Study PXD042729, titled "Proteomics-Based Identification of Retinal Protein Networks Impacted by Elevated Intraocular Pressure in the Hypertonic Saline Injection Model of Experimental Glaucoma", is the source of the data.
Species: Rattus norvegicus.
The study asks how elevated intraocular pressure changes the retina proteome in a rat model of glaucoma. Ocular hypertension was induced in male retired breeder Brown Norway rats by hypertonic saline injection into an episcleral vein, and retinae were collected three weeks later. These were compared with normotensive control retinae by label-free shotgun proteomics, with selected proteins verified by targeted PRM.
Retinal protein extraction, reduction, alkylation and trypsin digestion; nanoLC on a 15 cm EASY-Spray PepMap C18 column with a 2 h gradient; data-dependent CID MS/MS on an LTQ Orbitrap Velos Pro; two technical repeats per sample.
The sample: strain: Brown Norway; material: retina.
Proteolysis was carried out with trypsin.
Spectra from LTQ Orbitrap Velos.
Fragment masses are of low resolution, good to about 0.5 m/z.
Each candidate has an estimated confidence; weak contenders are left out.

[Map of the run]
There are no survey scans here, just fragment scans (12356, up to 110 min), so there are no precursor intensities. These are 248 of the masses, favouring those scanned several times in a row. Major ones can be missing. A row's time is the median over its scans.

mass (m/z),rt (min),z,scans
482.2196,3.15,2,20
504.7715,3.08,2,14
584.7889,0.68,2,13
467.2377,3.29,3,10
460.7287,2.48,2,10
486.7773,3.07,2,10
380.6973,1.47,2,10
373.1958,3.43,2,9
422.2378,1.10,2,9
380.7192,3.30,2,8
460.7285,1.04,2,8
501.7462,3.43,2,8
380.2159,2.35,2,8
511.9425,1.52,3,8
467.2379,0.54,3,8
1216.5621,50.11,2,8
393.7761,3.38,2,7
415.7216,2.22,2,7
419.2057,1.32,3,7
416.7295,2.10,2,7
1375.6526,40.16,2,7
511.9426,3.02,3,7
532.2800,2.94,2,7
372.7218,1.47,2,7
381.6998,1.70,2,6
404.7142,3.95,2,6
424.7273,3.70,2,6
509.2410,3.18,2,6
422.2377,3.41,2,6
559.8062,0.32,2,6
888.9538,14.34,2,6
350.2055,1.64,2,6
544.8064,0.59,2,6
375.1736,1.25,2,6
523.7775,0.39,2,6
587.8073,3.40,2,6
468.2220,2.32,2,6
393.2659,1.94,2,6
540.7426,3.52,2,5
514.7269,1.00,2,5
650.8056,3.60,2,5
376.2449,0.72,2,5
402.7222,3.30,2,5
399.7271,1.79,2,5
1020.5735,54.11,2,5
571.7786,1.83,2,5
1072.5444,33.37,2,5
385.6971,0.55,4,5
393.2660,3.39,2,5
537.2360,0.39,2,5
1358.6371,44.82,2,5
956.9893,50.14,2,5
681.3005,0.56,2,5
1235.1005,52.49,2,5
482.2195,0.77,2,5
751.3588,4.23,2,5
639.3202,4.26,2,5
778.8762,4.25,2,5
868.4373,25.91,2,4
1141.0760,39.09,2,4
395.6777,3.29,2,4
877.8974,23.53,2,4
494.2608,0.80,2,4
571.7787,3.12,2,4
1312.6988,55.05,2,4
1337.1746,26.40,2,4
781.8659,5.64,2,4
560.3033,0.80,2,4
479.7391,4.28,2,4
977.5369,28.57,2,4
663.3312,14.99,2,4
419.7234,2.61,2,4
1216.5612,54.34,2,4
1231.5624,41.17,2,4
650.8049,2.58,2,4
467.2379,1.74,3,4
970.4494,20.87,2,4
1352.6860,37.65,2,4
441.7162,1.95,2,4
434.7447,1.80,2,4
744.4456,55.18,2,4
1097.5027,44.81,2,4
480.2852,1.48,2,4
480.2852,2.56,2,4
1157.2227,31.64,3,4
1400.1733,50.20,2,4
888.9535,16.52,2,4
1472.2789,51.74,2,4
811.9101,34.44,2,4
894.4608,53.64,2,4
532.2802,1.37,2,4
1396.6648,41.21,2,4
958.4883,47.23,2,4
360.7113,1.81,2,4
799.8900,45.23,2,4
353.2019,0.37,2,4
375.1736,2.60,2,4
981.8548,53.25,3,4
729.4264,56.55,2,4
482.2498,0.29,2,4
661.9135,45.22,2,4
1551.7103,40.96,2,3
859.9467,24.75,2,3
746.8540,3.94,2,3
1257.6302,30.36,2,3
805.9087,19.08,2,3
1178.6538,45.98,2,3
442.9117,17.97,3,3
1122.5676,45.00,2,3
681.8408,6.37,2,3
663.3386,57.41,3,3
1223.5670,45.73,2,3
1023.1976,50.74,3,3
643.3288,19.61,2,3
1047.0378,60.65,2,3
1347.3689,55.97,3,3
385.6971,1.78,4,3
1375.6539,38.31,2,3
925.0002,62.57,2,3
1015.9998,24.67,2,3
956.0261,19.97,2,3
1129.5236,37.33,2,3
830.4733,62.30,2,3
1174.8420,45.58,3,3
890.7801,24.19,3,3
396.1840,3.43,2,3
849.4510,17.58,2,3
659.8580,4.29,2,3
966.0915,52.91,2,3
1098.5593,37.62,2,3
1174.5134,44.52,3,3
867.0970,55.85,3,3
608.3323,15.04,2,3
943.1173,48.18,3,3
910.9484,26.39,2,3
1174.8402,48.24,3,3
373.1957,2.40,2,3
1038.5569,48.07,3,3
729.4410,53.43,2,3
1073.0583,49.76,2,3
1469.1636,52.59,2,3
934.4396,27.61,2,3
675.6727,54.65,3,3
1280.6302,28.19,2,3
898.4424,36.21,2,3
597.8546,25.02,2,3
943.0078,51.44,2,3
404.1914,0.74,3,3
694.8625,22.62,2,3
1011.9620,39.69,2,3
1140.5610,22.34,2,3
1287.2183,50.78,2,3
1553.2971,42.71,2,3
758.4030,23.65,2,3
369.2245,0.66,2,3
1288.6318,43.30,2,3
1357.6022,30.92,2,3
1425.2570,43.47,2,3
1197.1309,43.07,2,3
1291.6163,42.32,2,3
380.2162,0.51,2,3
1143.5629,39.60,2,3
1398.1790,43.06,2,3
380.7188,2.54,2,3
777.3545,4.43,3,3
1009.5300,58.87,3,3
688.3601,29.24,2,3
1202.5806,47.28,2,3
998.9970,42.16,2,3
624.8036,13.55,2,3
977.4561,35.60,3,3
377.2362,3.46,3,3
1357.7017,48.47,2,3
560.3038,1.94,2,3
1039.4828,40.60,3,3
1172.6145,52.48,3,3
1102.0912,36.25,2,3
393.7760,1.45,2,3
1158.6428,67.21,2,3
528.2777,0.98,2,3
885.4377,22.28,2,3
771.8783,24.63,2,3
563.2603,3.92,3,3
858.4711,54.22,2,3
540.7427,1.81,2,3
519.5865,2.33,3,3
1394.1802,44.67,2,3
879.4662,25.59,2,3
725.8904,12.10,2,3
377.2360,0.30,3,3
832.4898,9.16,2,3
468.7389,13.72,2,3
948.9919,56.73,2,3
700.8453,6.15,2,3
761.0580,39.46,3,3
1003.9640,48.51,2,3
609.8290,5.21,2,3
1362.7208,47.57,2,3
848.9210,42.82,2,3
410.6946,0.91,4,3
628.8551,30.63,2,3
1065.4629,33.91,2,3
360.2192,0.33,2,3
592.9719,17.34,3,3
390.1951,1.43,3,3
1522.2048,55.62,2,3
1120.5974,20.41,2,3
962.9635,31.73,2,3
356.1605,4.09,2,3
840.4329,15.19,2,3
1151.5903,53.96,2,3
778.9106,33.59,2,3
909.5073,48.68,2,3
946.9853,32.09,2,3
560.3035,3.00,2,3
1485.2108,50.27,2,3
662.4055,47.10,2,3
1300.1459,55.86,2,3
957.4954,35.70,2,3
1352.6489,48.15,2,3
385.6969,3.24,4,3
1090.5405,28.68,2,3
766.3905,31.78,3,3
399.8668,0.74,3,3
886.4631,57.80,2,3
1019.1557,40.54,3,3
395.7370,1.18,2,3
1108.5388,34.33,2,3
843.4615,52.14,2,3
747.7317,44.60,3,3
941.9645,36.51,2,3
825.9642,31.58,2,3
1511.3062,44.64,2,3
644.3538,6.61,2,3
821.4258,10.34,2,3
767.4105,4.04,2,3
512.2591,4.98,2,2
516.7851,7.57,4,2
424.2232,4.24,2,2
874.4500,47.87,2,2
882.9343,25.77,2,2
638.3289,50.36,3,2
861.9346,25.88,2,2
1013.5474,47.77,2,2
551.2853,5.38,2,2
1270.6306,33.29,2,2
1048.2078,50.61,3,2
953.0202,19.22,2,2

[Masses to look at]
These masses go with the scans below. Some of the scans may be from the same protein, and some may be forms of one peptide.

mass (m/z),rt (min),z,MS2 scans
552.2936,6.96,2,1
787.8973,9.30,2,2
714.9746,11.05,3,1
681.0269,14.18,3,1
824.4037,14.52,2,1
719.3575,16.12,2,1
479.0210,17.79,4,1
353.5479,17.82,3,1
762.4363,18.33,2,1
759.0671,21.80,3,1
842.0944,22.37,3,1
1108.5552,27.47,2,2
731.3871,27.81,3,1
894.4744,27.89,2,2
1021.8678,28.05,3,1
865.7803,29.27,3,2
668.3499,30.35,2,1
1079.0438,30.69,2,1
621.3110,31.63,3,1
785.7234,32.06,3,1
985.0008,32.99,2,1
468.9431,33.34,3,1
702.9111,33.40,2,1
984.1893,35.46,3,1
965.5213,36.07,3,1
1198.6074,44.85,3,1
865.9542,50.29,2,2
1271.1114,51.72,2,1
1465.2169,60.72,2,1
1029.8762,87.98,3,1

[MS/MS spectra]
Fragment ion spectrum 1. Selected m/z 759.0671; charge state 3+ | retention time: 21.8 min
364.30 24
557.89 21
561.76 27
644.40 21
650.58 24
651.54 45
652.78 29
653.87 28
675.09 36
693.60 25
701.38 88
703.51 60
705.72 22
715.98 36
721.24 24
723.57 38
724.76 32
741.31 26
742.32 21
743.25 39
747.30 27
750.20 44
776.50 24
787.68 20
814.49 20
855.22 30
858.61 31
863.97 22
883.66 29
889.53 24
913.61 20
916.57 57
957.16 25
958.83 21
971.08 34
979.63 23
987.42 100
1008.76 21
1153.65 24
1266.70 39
Peak identities: y6 = 703.51; y8 +SV = 889.53; y18^2+ = 987.42; b18^2+ = 957.16; y17-18^2+ = 913.61; y19^3+ or b20^3+ = 701.38; b8 or y16^2+ = 858.61
Peptide candidates:
- SSKEQALNLSSQLSVPKDTSR (0.90)

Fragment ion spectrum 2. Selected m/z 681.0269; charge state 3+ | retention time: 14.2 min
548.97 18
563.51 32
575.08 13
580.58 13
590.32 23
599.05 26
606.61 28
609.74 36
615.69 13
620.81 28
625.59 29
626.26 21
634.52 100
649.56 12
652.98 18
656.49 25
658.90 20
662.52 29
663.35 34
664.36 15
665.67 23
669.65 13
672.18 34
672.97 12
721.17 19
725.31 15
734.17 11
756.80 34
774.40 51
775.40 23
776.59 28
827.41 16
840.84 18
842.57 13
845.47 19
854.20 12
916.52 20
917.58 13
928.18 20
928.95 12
Peak identities: y8 = 774.40; y9 +A = 845.47; y10 +A = 916.52; y20^2+ = 928.18; b12^2+ = 563.51; b13^2+ +A = 599.05; b14^2+ +A = 634.52; b19^2+ = 854.20; y8 isotope = 775.40; y10 isotope = 917.58
Peptide candidates:
- SVSSRPQPAGSAAAPASLASTK (0.90)

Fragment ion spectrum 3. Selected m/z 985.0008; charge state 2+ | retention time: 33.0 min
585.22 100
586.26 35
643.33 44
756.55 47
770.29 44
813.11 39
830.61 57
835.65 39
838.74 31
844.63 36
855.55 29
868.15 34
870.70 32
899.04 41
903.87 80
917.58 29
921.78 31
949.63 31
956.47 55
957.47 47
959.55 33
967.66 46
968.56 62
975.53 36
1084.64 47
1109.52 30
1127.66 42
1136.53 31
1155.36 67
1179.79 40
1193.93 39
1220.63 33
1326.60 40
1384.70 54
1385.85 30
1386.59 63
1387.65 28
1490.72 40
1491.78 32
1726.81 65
Peak identities: y5 = 643.33; y6 +L = 756.55; y11 = 1384.70; b5 = 585.22; b8 +EEL = 956.47; b9 +K = 1084.64; b11 +EL = 1326.60; b5 isotope = 586.26; y11 isotope = 1385.85
Peptide candidates:
- SRPEDEELKELYGLYK (0.90)

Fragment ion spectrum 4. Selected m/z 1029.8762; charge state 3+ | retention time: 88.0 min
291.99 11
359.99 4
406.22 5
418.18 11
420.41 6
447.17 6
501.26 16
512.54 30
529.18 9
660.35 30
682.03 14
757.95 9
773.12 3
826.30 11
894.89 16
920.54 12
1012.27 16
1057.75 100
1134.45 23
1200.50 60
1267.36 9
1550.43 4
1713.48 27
Peak identities: none
Peptide candidates: no peptide assigned

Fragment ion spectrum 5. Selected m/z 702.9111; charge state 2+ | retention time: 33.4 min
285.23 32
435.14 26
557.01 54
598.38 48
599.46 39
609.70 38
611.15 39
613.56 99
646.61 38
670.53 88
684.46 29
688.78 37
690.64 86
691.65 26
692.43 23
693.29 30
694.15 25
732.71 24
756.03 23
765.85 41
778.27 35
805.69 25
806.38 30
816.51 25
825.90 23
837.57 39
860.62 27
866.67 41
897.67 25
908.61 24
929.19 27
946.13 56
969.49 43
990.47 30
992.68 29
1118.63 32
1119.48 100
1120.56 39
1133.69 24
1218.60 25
Peak identities: y6 = 690.64; y7 +F = 837.57; y8 +A = 908.61; y12^2+ = 611.15; b12 = 1133.69; y6 isotope = 691.65
Peptide candidates:
- ALALGAAFPLHAPR (0.90)

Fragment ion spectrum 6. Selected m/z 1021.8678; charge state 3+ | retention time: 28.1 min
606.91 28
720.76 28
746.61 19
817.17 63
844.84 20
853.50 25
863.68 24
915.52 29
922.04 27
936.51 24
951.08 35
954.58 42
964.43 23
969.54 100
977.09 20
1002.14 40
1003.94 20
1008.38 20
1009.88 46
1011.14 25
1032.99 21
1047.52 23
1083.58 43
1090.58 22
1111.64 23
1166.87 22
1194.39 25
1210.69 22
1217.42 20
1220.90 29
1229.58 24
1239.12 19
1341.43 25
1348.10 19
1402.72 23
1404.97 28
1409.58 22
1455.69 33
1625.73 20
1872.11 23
Peak identities: y7 = 853.50; y8 +T = 954.58; y9 +E = 1083.58; y12^2+ +VEK = 720.76; y17^2+ = 977.09; b11 = 1111.64; b12 +V = 1210.69; b23^2+ = 1239.12; b23-18^2+ = 1229.58; y8-18 or y25^3+ = 936.51; y18-17^2+ or y18-18^2+ = 1032.99
Peptide candidates:
- SGLLAGDRLVEVNGENVEKETHQQVVSR (0.90)

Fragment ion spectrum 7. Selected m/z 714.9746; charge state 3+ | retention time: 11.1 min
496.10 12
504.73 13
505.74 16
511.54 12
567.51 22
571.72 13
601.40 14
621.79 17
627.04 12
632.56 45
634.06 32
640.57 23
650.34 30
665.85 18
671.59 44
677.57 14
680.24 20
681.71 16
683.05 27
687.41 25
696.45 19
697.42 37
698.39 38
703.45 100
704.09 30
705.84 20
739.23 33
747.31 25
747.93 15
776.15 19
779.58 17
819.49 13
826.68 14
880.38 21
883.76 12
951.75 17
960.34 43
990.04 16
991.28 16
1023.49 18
Peak identities: y6 = 650.34; y8 +TE = 880.38; y9^2+ +Q = 504.73; y11^2+ +ML = 627.04; b5 = 634.06; b10^2+ = 632.56; b12^2+ +TE = 747.31; b13^2+ +G = 776.15; b17-18^2+ = 990.04; b14^2+ or y14^2+ = 819.49; b15^2+ or y15^2+ = 883.76
Peptide candidates:
- C[+57.0215]SEEKQEMLQTEGSQC[+57.0215]AK (0.99)

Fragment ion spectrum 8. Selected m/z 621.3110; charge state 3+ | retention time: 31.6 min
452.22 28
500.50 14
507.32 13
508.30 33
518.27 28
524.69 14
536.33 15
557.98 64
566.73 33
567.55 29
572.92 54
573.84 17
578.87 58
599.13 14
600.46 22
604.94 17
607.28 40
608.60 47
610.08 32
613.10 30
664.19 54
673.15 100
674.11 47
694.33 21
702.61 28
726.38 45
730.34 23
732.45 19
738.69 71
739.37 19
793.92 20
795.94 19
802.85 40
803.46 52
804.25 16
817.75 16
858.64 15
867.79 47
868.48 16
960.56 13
Peak identities: y8^2+ = 508.30; y9^2+ +V = 557.98; y10^2+ +T = 608.60; y11^2+ +E = 673.15; y12^2+ +M = 738.69; y13^2+ +E = 802.85; y14^2+ +E = 867.79; b5 = 518.27; b9 = 960.56; b11^2+ or y14^3+ = 578.87
Peptide candidates:
- GAEEMETVIPVDIM[+15.9949]RR (0.99)

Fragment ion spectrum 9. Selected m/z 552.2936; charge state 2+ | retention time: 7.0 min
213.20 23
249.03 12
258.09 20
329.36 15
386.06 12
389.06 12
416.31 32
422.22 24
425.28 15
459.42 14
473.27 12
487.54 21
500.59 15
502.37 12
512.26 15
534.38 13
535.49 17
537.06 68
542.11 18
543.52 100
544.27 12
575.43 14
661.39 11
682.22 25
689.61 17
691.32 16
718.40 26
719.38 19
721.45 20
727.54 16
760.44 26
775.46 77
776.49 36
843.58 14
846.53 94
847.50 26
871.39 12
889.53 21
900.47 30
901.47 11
Peak identities: y4 = 416.31; y7 +SSA = 661.39; y8 +G = 718.40; y9 +G = 775.46; y10 +A = 846.53; y11^2+ +V = 473.27; b3 +TGV = 258.09; b4 +A = 329.36; b6-18 = 425.28; b7-18 = 512.26; precursor-18^2+ = 543.52; y9 isotope = 776.49; y10 isotope = 847.50
Peptide candidates:
- TGVAGGSSAVAAR (0.99)

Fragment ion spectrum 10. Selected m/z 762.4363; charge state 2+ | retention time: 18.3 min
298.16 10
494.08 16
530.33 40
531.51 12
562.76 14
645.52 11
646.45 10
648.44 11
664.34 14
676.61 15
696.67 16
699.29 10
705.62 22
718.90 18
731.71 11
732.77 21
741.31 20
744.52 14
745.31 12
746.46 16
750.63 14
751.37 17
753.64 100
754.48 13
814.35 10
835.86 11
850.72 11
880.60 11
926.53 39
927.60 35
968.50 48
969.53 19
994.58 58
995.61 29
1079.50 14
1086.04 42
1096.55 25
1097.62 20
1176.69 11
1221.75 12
Peak identities: y4 = 530.33; y5 +D = 645.52; b3 +LAL = 298.16; b9 = 994.58; b11 +QV = 1221.75; y8-17 = 968.50; y9-17 = 1096.55; precursor-18^2+ = 753.64; y4 isotope = 531.51; y8-17 isotope = 969.53; b9 isotope = 995.61; y9-17 isotope = 1097.62
Peptide candidates:
- LALIQPSRDQVQR (0.90)

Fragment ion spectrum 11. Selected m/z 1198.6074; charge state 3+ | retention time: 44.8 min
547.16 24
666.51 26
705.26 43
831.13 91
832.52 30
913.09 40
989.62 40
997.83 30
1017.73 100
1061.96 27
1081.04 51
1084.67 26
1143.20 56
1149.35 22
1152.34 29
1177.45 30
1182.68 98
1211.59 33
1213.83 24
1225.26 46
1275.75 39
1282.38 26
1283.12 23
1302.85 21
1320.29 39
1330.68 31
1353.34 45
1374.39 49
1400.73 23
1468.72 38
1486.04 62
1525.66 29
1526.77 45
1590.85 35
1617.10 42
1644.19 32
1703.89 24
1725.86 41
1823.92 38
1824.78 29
Peak identities: y10 = 1081.04; y14 = 1468.72; y20^2+ = 1061.96; y29^2+ = 1525.66; b11 = 1302.85
Peptide candidates:
- HRHNSQGEAERGIPKPESDATSEPALFGPHTLK (0.70)

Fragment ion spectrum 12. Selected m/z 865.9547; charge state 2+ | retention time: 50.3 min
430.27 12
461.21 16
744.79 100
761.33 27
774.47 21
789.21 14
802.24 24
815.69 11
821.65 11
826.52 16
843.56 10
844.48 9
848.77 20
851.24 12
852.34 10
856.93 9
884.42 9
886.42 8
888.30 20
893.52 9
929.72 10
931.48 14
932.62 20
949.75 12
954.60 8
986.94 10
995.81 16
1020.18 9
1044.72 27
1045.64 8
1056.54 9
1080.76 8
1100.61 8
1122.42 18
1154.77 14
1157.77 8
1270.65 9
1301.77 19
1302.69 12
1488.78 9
Peak identities: y4 = 461.21; y7 +ELV = 802.24; y8 +E = 931.48; y9 +L = 1044.72; y10 +L = 1157.77; y12 +GS = 1301.77; y13^2+ +W = 744.79; b3 +NEW = 430.27; b11 = 1270.65; precursor-18^2+ = 856.93; y9 isotope = 1045.64; y12 isotope = 1302.69
Peptide candidates:
- NEWGSLLEELVKEGK (0.99)

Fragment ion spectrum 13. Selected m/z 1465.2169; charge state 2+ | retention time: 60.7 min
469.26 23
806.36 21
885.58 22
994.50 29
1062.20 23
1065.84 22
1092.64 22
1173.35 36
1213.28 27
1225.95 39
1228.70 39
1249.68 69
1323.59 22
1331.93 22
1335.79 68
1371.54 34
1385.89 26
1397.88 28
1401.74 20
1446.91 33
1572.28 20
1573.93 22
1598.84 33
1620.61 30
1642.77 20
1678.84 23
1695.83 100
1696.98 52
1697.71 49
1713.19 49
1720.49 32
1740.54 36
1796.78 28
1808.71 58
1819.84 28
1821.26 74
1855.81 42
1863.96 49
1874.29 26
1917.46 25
Peak identities: y9 = 994.50; y12 +ALA = 1249.68; y15 +AYD = 1598.84; y16 +P = 1695.83; y20^2+ = 1062.20; b8 = 806.36; b14 = 1401.74; b18 = 1863.96; y16-17 = 1678.84; b9-18 = 885.58; a11 = 1092.64; y16 isotope = 1696.98
Peptide candidates:
- GQGVYLGMPGC[+57.0215]LPAYDALAGQFIEASSR isolated at M+1 (0.75)

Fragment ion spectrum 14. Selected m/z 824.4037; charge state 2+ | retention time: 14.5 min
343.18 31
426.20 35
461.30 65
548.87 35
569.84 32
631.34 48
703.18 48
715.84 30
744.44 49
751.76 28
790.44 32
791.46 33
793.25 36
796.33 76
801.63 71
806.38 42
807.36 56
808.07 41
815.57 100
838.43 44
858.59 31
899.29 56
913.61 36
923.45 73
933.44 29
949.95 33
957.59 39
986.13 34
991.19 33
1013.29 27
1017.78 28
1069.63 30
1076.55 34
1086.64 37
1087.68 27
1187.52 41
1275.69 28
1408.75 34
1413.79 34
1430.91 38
Peak identities: y4 = 461.30; y6 +AV = 631.34; y7 +L = 744.44; y8 +N = 858.59; y9 +V = 957.59; y10 +E = 1086.64; b7 = 790.44; b11 = 1187.52; b13^2+ +EN = 715.84; b14^2+ +A = 751.76; y10-17 = 1069.63; precursor-18^2+ = 815.57; y10 isotope = 1087.68
Peptide candidates:
- C[+57.0215]SGEKEVNLAVENAK (0.99)

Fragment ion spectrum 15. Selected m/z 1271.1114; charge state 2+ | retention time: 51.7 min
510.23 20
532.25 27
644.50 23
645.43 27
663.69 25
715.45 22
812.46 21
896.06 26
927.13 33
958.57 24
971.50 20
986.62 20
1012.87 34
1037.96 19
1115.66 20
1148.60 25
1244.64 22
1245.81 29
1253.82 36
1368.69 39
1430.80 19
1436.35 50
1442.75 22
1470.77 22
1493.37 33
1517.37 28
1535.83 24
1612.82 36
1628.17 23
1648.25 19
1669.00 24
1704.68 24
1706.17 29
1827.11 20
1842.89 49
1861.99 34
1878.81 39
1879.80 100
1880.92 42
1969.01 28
Peak identities: y6 = 644.50; y7 +A = 715.45; y9 +EN = 958.57; y13 = 1430.80; y15 +NC[+57.0215] = 1704.68; y17 +SS = 1878.81; b13 = 1470.77; y8-17 = 812.46; b5-18 = 532.25; b6-18 = 645.43; b17-18 = 1879.80; b17-18 isotope = 1880.92
Peptide candidates:
- SFDSLISSNC[+57.0215]TEELENAGVEVLK (0.90)

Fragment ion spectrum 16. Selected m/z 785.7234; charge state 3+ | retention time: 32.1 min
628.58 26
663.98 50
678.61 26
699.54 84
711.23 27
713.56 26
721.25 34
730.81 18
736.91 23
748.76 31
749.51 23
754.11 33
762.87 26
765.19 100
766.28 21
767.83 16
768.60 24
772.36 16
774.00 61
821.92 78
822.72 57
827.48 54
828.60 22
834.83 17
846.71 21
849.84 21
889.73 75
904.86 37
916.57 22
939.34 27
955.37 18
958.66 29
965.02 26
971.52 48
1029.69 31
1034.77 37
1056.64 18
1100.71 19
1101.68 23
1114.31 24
Peak identities: y6 = 713.56; y7 +N = 827.48; y8 +M = 958.66; y9 +A = 1029.69; y10 +A = 1100.71; b11^2+ = 628.58; b12^2+ +A = 663.98; b13^2+ +A = 699.54; b14^2+ +M = 765.19; b15^2+ +N = 821.92; b19^2+ = 1034.77; b7-17 = 749.51; y7 isotope = 828.60
Peptide candidates:
- SHSNKLVTDC[+57.0215]IAAMNPDNVLR (0.90)

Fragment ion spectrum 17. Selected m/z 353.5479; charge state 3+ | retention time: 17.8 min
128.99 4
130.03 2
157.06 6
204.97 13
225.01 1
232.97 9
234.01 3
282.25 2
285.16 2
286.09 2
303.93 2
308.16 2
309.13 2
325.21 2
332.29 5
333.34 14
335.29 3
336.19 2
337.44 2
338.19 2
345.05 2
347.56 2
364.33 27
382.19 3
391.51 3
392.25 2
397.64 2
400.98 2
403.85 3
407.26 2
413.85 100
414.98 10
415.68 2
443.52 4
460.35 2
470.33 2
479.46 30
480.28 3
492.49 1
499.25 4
Peak identities: y6^2+ = 364.33; y7^2+ +V = 413.85; y8^2+ +M = 479.46; b2 +TM = 232.97; b3 +V = 332.29; a2 or y5-18^3+ = 204.97
Peptide candidates:
- TMVPEKLLK (0.90)

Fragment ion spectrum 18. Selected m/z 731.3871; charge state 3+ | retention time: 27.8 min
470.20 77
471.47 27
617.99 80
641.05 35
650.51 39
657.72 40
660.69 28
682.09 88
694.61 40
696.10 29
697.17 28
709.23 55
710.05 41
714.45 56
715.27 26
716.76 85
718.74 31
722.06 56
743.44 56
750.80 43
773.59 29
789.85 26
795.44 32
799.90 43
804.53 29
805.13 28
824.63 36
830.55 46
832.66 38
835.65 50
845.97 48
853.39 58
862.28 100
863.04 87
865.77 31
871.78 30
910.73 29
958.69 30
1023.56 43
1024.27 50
Peak identities: y4 = 470.20; y7 +GTD = 743.44; y8 +S = 830.55; y9 +Q = 958.69; y15^2+ = 832.66; b11^2+ = 617.99; b12^2+ +Q = 682.09; b15^2+ +SGT = 804.53; b16^2+ +D = 862.28; b17^2+ +P = 910.73; b19^2+ +LL = 1023.56
Peptide candidates:
- TGKEIKDYVEAQSGTDPLLK (0.90)

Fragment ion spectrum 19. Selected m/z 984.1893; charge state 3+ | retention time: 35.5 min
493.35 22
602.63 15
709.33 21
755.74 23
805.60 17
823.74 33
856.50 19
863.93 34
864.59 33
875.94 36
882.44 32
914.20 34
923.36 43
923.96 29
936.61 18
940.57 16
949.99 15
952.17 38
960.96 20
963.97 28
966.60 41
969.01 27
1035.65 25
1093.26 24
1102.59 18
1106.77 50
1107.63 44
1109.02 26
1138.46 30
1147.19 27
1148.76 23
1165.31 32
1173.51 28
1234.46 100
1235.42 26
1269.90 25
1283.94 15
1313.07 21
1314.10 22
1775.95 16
Peak identities: y11 = 1106.77; y24^2+ = 1109.02; y26^2+ +GA = 1173.51; b4 = 493.35; b8 = 805.60; b16^2+ = 709.33; b20^2+ = 923.36; b23^2+ +PGA = 1035.65; b25^2+ +LL = 1148.76; y20-18^2+ = 963.97; b20-18^2+ = 914.20; b19-18^2+ or b19-17^2+ = 863.93; y11 isotope = 1107.63
Peptide candidates:
- HELLLGAAGSGPGAGQQQATPGALLQTGPPR (0.90)

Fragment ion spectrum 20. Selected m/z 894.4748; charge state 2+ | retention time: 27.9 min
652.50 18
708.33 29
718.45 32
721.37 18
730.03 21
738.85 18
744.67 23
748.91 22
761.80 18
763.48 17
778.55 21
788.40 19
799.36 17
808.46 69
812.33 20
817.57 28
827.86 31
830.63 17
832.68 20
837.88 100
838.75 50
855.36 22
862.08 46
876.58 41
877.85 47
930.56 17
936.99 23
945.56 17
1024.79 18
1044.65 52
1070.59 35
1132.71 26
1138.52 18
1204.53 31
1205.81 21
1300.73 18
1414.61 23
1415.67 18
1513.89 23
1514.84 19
Peak identities: y6 = 718.45; y7 +V = 817.57; y8 +Q = 945.56; y9 +V = 1044.65; y10 +C[+57.0215] = 1204.53; y14^2+ = 837.88; b9 = 1070.59; b12 +TKD = 1414.61; b13 +V = 1513.89; b12 isotope = 1415.67; b13 isotope = 1514.84
Peptide candidates:
- LPLMEC[+57.0215]VQVTKDVQK (0.99)

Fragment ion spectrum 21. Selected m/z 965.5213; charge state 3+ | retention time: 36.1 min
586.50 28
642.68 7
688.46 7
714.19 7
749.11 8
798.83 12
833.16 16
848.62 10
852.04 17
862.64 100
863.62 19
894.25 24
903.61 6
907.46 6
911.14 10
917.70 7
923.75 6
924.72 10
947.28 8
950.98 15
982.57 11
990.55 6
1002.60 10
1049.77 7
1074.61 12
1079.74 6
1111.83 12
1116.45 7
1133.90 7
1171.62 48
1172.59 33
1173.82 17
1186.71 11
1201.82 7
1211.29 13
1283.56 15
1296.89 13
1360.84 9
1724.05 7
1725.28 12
Peak identities: y9 = 1074.61; y10 +P = 1171.62; y10^2+ = 586.50; y19^2+ = 1111.83; y22^2+ +KTD = 1283.56; b8 = 923.75; b10 +PI = 1133.90; b13^2+ +YIS = 749.11; b14^2+ +V = 798.83; b15 +Q = 1724.05; b15^2+ = 862.64; b16^2+ +P = 911.14; b24^2+ = 1360.84; b9-18 = 1002.60; b17-18^2+ or b17-17^2+ = 950.98; b11 or b23^2+ = 1296.89; y10 isotope = 1172.59
Peptide candidates:
- SIKKTDLHPIYISVQPPSMDVLEQR (0.90)

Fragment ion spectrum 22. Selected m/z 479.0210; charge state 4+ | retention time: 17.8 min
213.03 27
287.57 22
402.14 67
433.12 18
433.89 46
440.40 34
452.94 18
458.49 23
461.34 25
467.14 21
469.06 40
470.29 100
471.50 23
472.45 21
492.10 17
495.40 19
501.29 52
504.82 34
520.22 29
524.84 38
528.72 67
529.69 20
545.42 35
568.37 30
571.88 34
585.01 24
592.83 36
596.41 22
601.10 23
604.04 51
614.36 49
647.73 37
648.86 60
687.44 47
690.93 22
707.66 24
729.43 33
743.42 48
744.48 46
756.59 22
Peak identities: y3 +VQR = 402.14; y4 +V = 501.29; y5 +L = 614.36; y6 +D = 729.43; y10^2+ = 604.04; y11^2+ +S = 647.73; y12^2+ +S = 690.93; b10^2+ = 528.72; b14^2+ = 756.59; b14^3+ = 504.82; y5-18 = 596.41; b11^2+ or y16^3+ = 592.83
Peptide candidates:
- HGKPISSSYVKDLVVQR (0.99)

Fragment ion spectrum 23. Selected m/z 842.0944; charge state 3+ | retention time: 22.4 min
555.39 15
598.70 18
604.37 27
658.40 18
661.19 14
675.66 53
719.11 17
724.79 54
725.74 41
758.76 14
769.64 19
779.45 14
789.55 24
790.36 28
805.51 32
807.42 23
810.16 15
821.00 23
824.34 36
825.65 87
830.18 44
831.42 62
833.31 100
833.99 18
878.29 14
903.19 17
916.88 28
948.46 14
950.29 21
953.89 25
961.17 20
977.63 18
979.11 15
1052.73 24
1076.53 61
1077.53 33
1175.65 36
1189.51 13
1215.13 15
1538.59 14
Peak identities: y5 = 604.37; y9 = 1076.53; y15^2+ = 878.29; b11^2+ = 675.66; b12^2+ +V = 724.79; b13^2+ +E = 789.55; b16^2+ +VED = 961.17; y7-17 = 831.42; b14-18^2+ = 830.18; y18^3+ or y6 = 719.11; y10 or b20^2+ = 1175.65
Peptide candidates:
- EKLRQDLEAEHVEVEDTTLNR (0.90)

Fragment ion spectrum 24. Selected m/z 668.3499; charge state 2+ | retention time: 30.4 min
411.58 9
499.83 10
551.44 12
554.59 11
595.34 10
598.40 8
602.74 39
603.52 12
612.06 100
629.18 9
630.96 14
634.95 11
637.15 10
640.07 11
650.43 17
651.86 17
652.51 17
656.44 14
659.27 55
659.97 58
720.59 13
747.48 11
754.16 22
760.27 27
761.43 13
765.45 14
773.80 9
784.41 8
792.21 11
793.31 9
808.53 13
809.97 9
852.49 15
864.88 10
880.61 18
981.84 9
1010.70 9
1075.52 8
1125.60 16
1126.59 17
Peak identities: y4 = 551.44; y5 +T = 652.51; y6 +L = 765.45; y7 +S = 852.49; y9 +GT = 1010.70; y10 +D = 1125.60; y11^2+ +P = 612.06; y6-18 = 747.48; y11-18^2+ = 602.74; precursor-18^2+ = 659.27
Peptide candidates:
- LPDGTSLTQTFR (0.95)

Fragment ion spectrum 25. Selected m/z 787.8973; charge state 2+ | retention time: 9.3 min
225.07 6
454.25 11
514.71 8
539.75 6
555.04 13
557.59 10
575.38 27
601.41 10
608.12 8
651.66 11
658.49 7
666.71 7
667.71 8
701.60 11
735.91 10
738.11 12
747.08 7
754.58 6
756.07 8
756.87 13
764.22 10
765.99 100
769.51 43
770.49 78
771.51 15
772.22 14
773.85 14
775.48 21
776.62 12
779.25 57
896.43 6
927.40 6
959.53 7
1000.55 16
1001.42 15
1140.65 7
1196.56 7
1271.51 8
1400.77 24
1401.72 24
Peak identities: y5 = 575.38; y7 +AE = 775.48; b10 = 1000.55; b14 = 1400.77; b12-18 = 1140.65; precursor-18^2+ = 779.25; y7 isotope = 776.62; b14 isotope = 1401.72
Peptide candidates:
- TGSVGQNRAEASLER (0.90)

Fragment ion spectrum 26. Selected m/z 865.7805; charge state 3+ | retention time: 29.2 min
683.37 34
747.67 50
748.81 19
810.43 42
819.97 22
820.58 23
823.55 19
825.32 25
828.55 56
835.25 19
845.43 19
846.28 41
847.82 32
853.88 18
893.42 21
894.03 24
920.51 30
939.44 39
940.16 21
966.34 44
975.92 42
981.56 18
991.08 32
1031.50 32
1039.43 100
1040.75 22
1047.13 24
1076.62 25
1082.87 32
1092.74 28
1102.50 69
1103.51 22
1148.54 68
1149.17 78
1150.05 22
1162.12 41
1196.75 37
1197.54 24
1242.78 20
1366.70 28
Peak identities: y7 = 810.43; y8 +E = 939.44; y9 +Y = 1102.50; y17^2+ = 1040.75; y19^2+ +DT = 1148.54; b11^2+ = 683.37; b12^2+ +K = 747.67; b14^2+ +YE = 893.42; b16^2+ +YQ = 1039.43; b19^2+ +PFA = 1196.75; b13-18^2+ = 819.97; a7 = 845.43; y9 isotope = 1103.51
Peptide candidates:
- IWDTTQKEHILKYEYQPFAGK (0.90)

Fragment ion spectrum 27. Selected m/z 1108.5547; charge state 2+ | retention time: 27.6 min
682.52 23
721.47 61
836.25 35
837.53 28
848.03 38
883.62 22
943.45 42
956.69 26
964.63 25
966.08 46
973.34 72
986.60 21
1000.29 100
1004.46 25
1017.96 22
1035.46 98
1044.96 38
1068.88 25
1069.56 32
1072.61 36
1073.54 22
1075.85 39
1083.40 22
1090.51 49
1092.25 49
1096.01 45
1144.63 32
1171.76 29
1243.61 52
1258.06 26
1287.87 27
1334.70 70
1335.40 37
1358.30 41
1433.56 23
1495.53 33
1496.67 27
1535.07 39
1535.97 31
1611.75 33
Peak identities: y7 = 721.47; y10 +VHD = 1072.61; y11 +V = 1171.76; y12 +Y = 1334.70; y13 +V = 1433.56; y14 +T = 1535.07; b7 = 682.52; b11 = 1144.63; b12 +V = 1243.61; b18^2+ = 943.45; b19^2+ +L = 1000.29; y8 or y15^2+ = 836.25; y9 or y18^2+ = 973.34; y10 isotope = 1073.54; y14 isotope = 1535.97
Peptide candidates:
- TGISEGHTVYVVHDGFEGLAK (0.99)

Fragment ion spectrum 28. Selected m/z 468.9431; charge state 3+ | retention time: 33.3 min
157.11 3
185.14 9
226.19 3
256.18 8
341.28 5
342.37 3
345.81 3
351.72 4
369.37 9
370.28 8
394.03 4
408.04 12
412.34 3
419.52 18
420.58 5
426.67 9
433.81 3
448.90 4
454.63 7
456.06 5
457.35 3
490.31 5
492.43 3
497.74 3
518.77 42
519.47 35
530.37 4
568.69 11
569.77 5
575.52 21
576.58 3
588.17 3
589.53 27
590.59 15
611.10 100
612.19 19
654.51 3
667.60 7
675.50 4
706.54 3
Peak identities: y7^2+ = 419.52; y9^2+ +AA = 490.31; y10^2+ +G = 518.77; y12^2+ +AL = 611.10; y12^3+ = 408.04; y13^2+ +L = 667.60; b2 +AL = 185.14; b3 +A = 256.18; b4 +L = 369.37; b7 +GAA = 568.69; y11^2+ or y5-18 = 575.52; b7 isotope = 569.77
Peptide candidates:
- ALALGAAFPLHAPR (0.99)

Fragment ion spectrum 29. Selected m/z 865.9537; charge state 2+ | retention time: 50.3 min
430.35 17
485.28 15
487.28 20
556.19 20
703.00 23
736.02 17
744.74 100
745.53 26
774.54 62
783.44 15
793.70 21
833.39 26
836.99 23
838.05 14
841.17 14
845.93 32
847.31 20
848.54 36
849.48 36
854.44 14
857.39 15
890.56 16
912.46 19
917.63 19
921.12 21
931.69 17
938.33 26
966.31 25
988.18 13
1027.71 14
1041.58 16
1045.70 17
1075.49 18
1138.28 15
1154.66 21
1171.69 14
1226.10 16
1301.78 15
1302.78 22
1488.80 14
The same precursor as scan 12 and at about the same time. Recurring here: scan 12's b3, y8, y12 and y13^2+.
Peak identities: y8 = 931.69; y12 = 1301.78; y13^2+ +W = 744.74; b3 +NEW = 430.35; b4 +G = 487.28; b10 = 1171.69; y9-17 = 1027.71; b5-18 = 556.19; b7-17 = 783.44; b8-17 = 912.46; b9-17 = 1041.58; b10-17 = 1154.66; precursor-18^2+ = 857.39
Peptide candidates:
- NEWGSLLEELVKEGK (0.90)

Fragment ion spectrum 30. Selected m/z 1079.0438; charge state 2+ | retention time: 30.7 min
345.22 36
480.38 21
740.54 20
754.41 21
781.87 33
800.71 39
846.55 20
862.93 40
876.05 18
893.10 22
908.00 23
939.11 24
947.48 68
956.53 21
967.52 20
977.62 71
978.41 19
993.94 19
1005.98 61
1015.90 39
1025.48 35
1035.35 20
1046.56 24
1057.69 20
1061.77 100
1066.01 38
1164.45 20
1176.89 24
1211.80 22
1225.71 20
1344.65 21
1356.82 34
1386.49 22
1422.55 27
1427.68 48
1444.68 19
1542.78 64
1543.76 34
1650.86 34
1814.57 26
Peak identities: y3 +VVK = 345.22; y12 = 1211.80; b12 = 1356.82; b13 +A = 1427.68; b14 +D = 1542.78; b18^2+ = 956.53; b19^2+ +V = 1005.98; a5 = 480.38; b14 isotope = 1543.76
Peptide candidates:
- GFGFVYFQSHDAADKAAVVK (0.90)

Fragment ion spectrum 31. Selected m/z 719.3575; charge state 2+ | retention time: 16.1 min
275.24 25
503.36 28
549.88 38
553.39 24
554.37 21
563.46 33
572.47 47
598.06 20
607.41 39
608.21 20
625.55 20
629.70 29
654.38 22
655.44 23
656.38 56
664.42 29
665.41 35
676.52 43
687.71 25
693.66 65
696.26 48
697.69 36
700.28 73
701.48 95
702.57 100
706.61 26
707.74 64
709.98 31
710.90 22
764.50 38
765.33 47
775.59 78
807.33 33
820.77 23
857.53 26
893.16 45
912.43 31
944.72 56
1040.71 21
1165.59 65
Peak identities: y2 +QK = 275.24; y5 +SSN = 563.46; y6 +T = 664.42; y7 +T = 765.33; y11^2+ = 625.55; b6-18 = 655.44; b8-18 = 857.53
Peptide candidates:
- STIEEITTSSNQK (0.90)

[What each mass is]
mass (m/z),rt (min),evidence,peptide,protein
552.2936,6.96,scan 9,TGVAGGSSAVAAR,Rgs9bp
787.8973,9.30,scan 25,TGSVGQNRAEASLER,Sae1
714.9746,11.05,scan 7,C[+57.0215]SEEKQEMLQTEGSQC[+57.0215]AK,Atp6v1h
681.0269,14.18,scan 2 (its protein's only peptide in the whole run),SVSSRPQPAGSAAAPASLASTK,Synrg (rests on one peptide)
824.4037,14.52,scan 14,C[+57.0215]SGEKEVNLAVENAK,Aldh9a1
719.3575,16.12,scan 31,STIEEITTSSNQK,a variant or close relative of Ina
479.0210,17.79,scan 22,HGKPISSSYVKDLVVQR,Pfkl
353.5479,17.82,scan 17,TMVPEKLLK,Snap91
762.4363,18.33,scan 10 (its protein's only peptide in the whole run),LALIQPSRDQVQR,Psph (rests on one peptide)
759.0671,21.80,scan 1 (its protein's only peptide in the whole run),SSKEQALNLSSQLSVPKDTSR,Bbs9 (rests on one peptide)
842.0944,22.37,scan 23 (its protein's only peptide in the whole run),EKLRQDLEAEHVEVEDTTLNR,Bola2 (rests on one peptide)
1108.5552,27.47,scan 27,TGISEGHTVYVVHDGFEGLAK,Pfkl
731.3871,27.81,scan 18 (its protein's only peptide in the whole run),TGKEIKDYVEAQSGTDPLLK,Gngt2 (rests on one peptide)
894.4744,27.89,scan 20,LPLMEC[+57.0215]VQVTKDVQK,Pfkl
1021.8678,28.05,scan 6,SGLLAGDRLVEVNGENVEKETHQQVVSR,Nherf1
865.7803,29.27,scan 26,IWDTTQKEHILKYEYQPFAGK,Wdr1
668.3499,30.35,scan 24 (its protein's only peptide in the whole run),LPDGTSLTQTFR,Ubxn1 (rests on one peptide)
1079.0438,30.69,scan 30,GFGFVYFQSHDAADKAAVVK,Hnrnpa0
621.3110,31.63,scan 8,GAEEMETVIPVDIM[+15.9949]RR,Park7
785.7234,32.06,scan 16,SHSNKLVTDC[+57.0215]IAAMNPDNVLR,Bpnt1
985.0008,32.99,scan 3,SRPEDEELKELYGLYK,Acbd7
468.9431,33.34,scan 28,ALALGAAFPLHAPR,Rgs9bp
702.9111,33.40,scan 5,ALALGAAFPLHAPR,Rgs9bp
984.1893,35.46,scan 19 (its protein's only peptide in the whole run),HELLLGAAGSGPGAGQQQATPGALLQTGPPR,Snrnp40 (rests on one peptide)
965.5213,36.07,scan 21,SIKKTDLHPIYISVQPPSMDVLEQR,Guk1
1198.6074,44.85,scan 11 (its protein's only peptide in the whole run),HRHNSQGEAERGIPKPESDATSEPALFGPHTLK (uncertain),"Mtfr1, if the peptide is right (rests on one peptide)"
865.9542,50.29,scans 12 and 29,NEWGSLLEELVKEGK,Pfkl
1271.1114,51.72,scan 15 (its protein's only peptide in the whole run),SFDSLISSNC[+57.0215]TEELENAGVEVLK,Gsr (rests on one peptide)
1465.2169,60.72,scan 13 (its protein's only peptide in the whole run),GQGVYLGMPGC[+57.0215]LPAYDALAGQFIEASSR isolated at M+1 (uncertain),"Erp29, if the peptide is right (rests on one peptide)"
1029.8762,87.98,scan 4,unassigned,-

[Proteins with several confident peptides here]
- Scans 5, 9 and 28: 2 peptides of Similar to RGS9-1 anchor protein (Predicted) (Rgs9bp, A6JAC0). These scans cover residues 96-109 and 115-127 of its 237 residues.
- Scans 12, 20, 22, 27 and 29: 4 peptides of ATP-dependent 6-phosphofructokinase, liver type (Pfkl, P30835). These scans cover residues 130-144, 270-286, 346-360 and 424-444 of its 780 residues.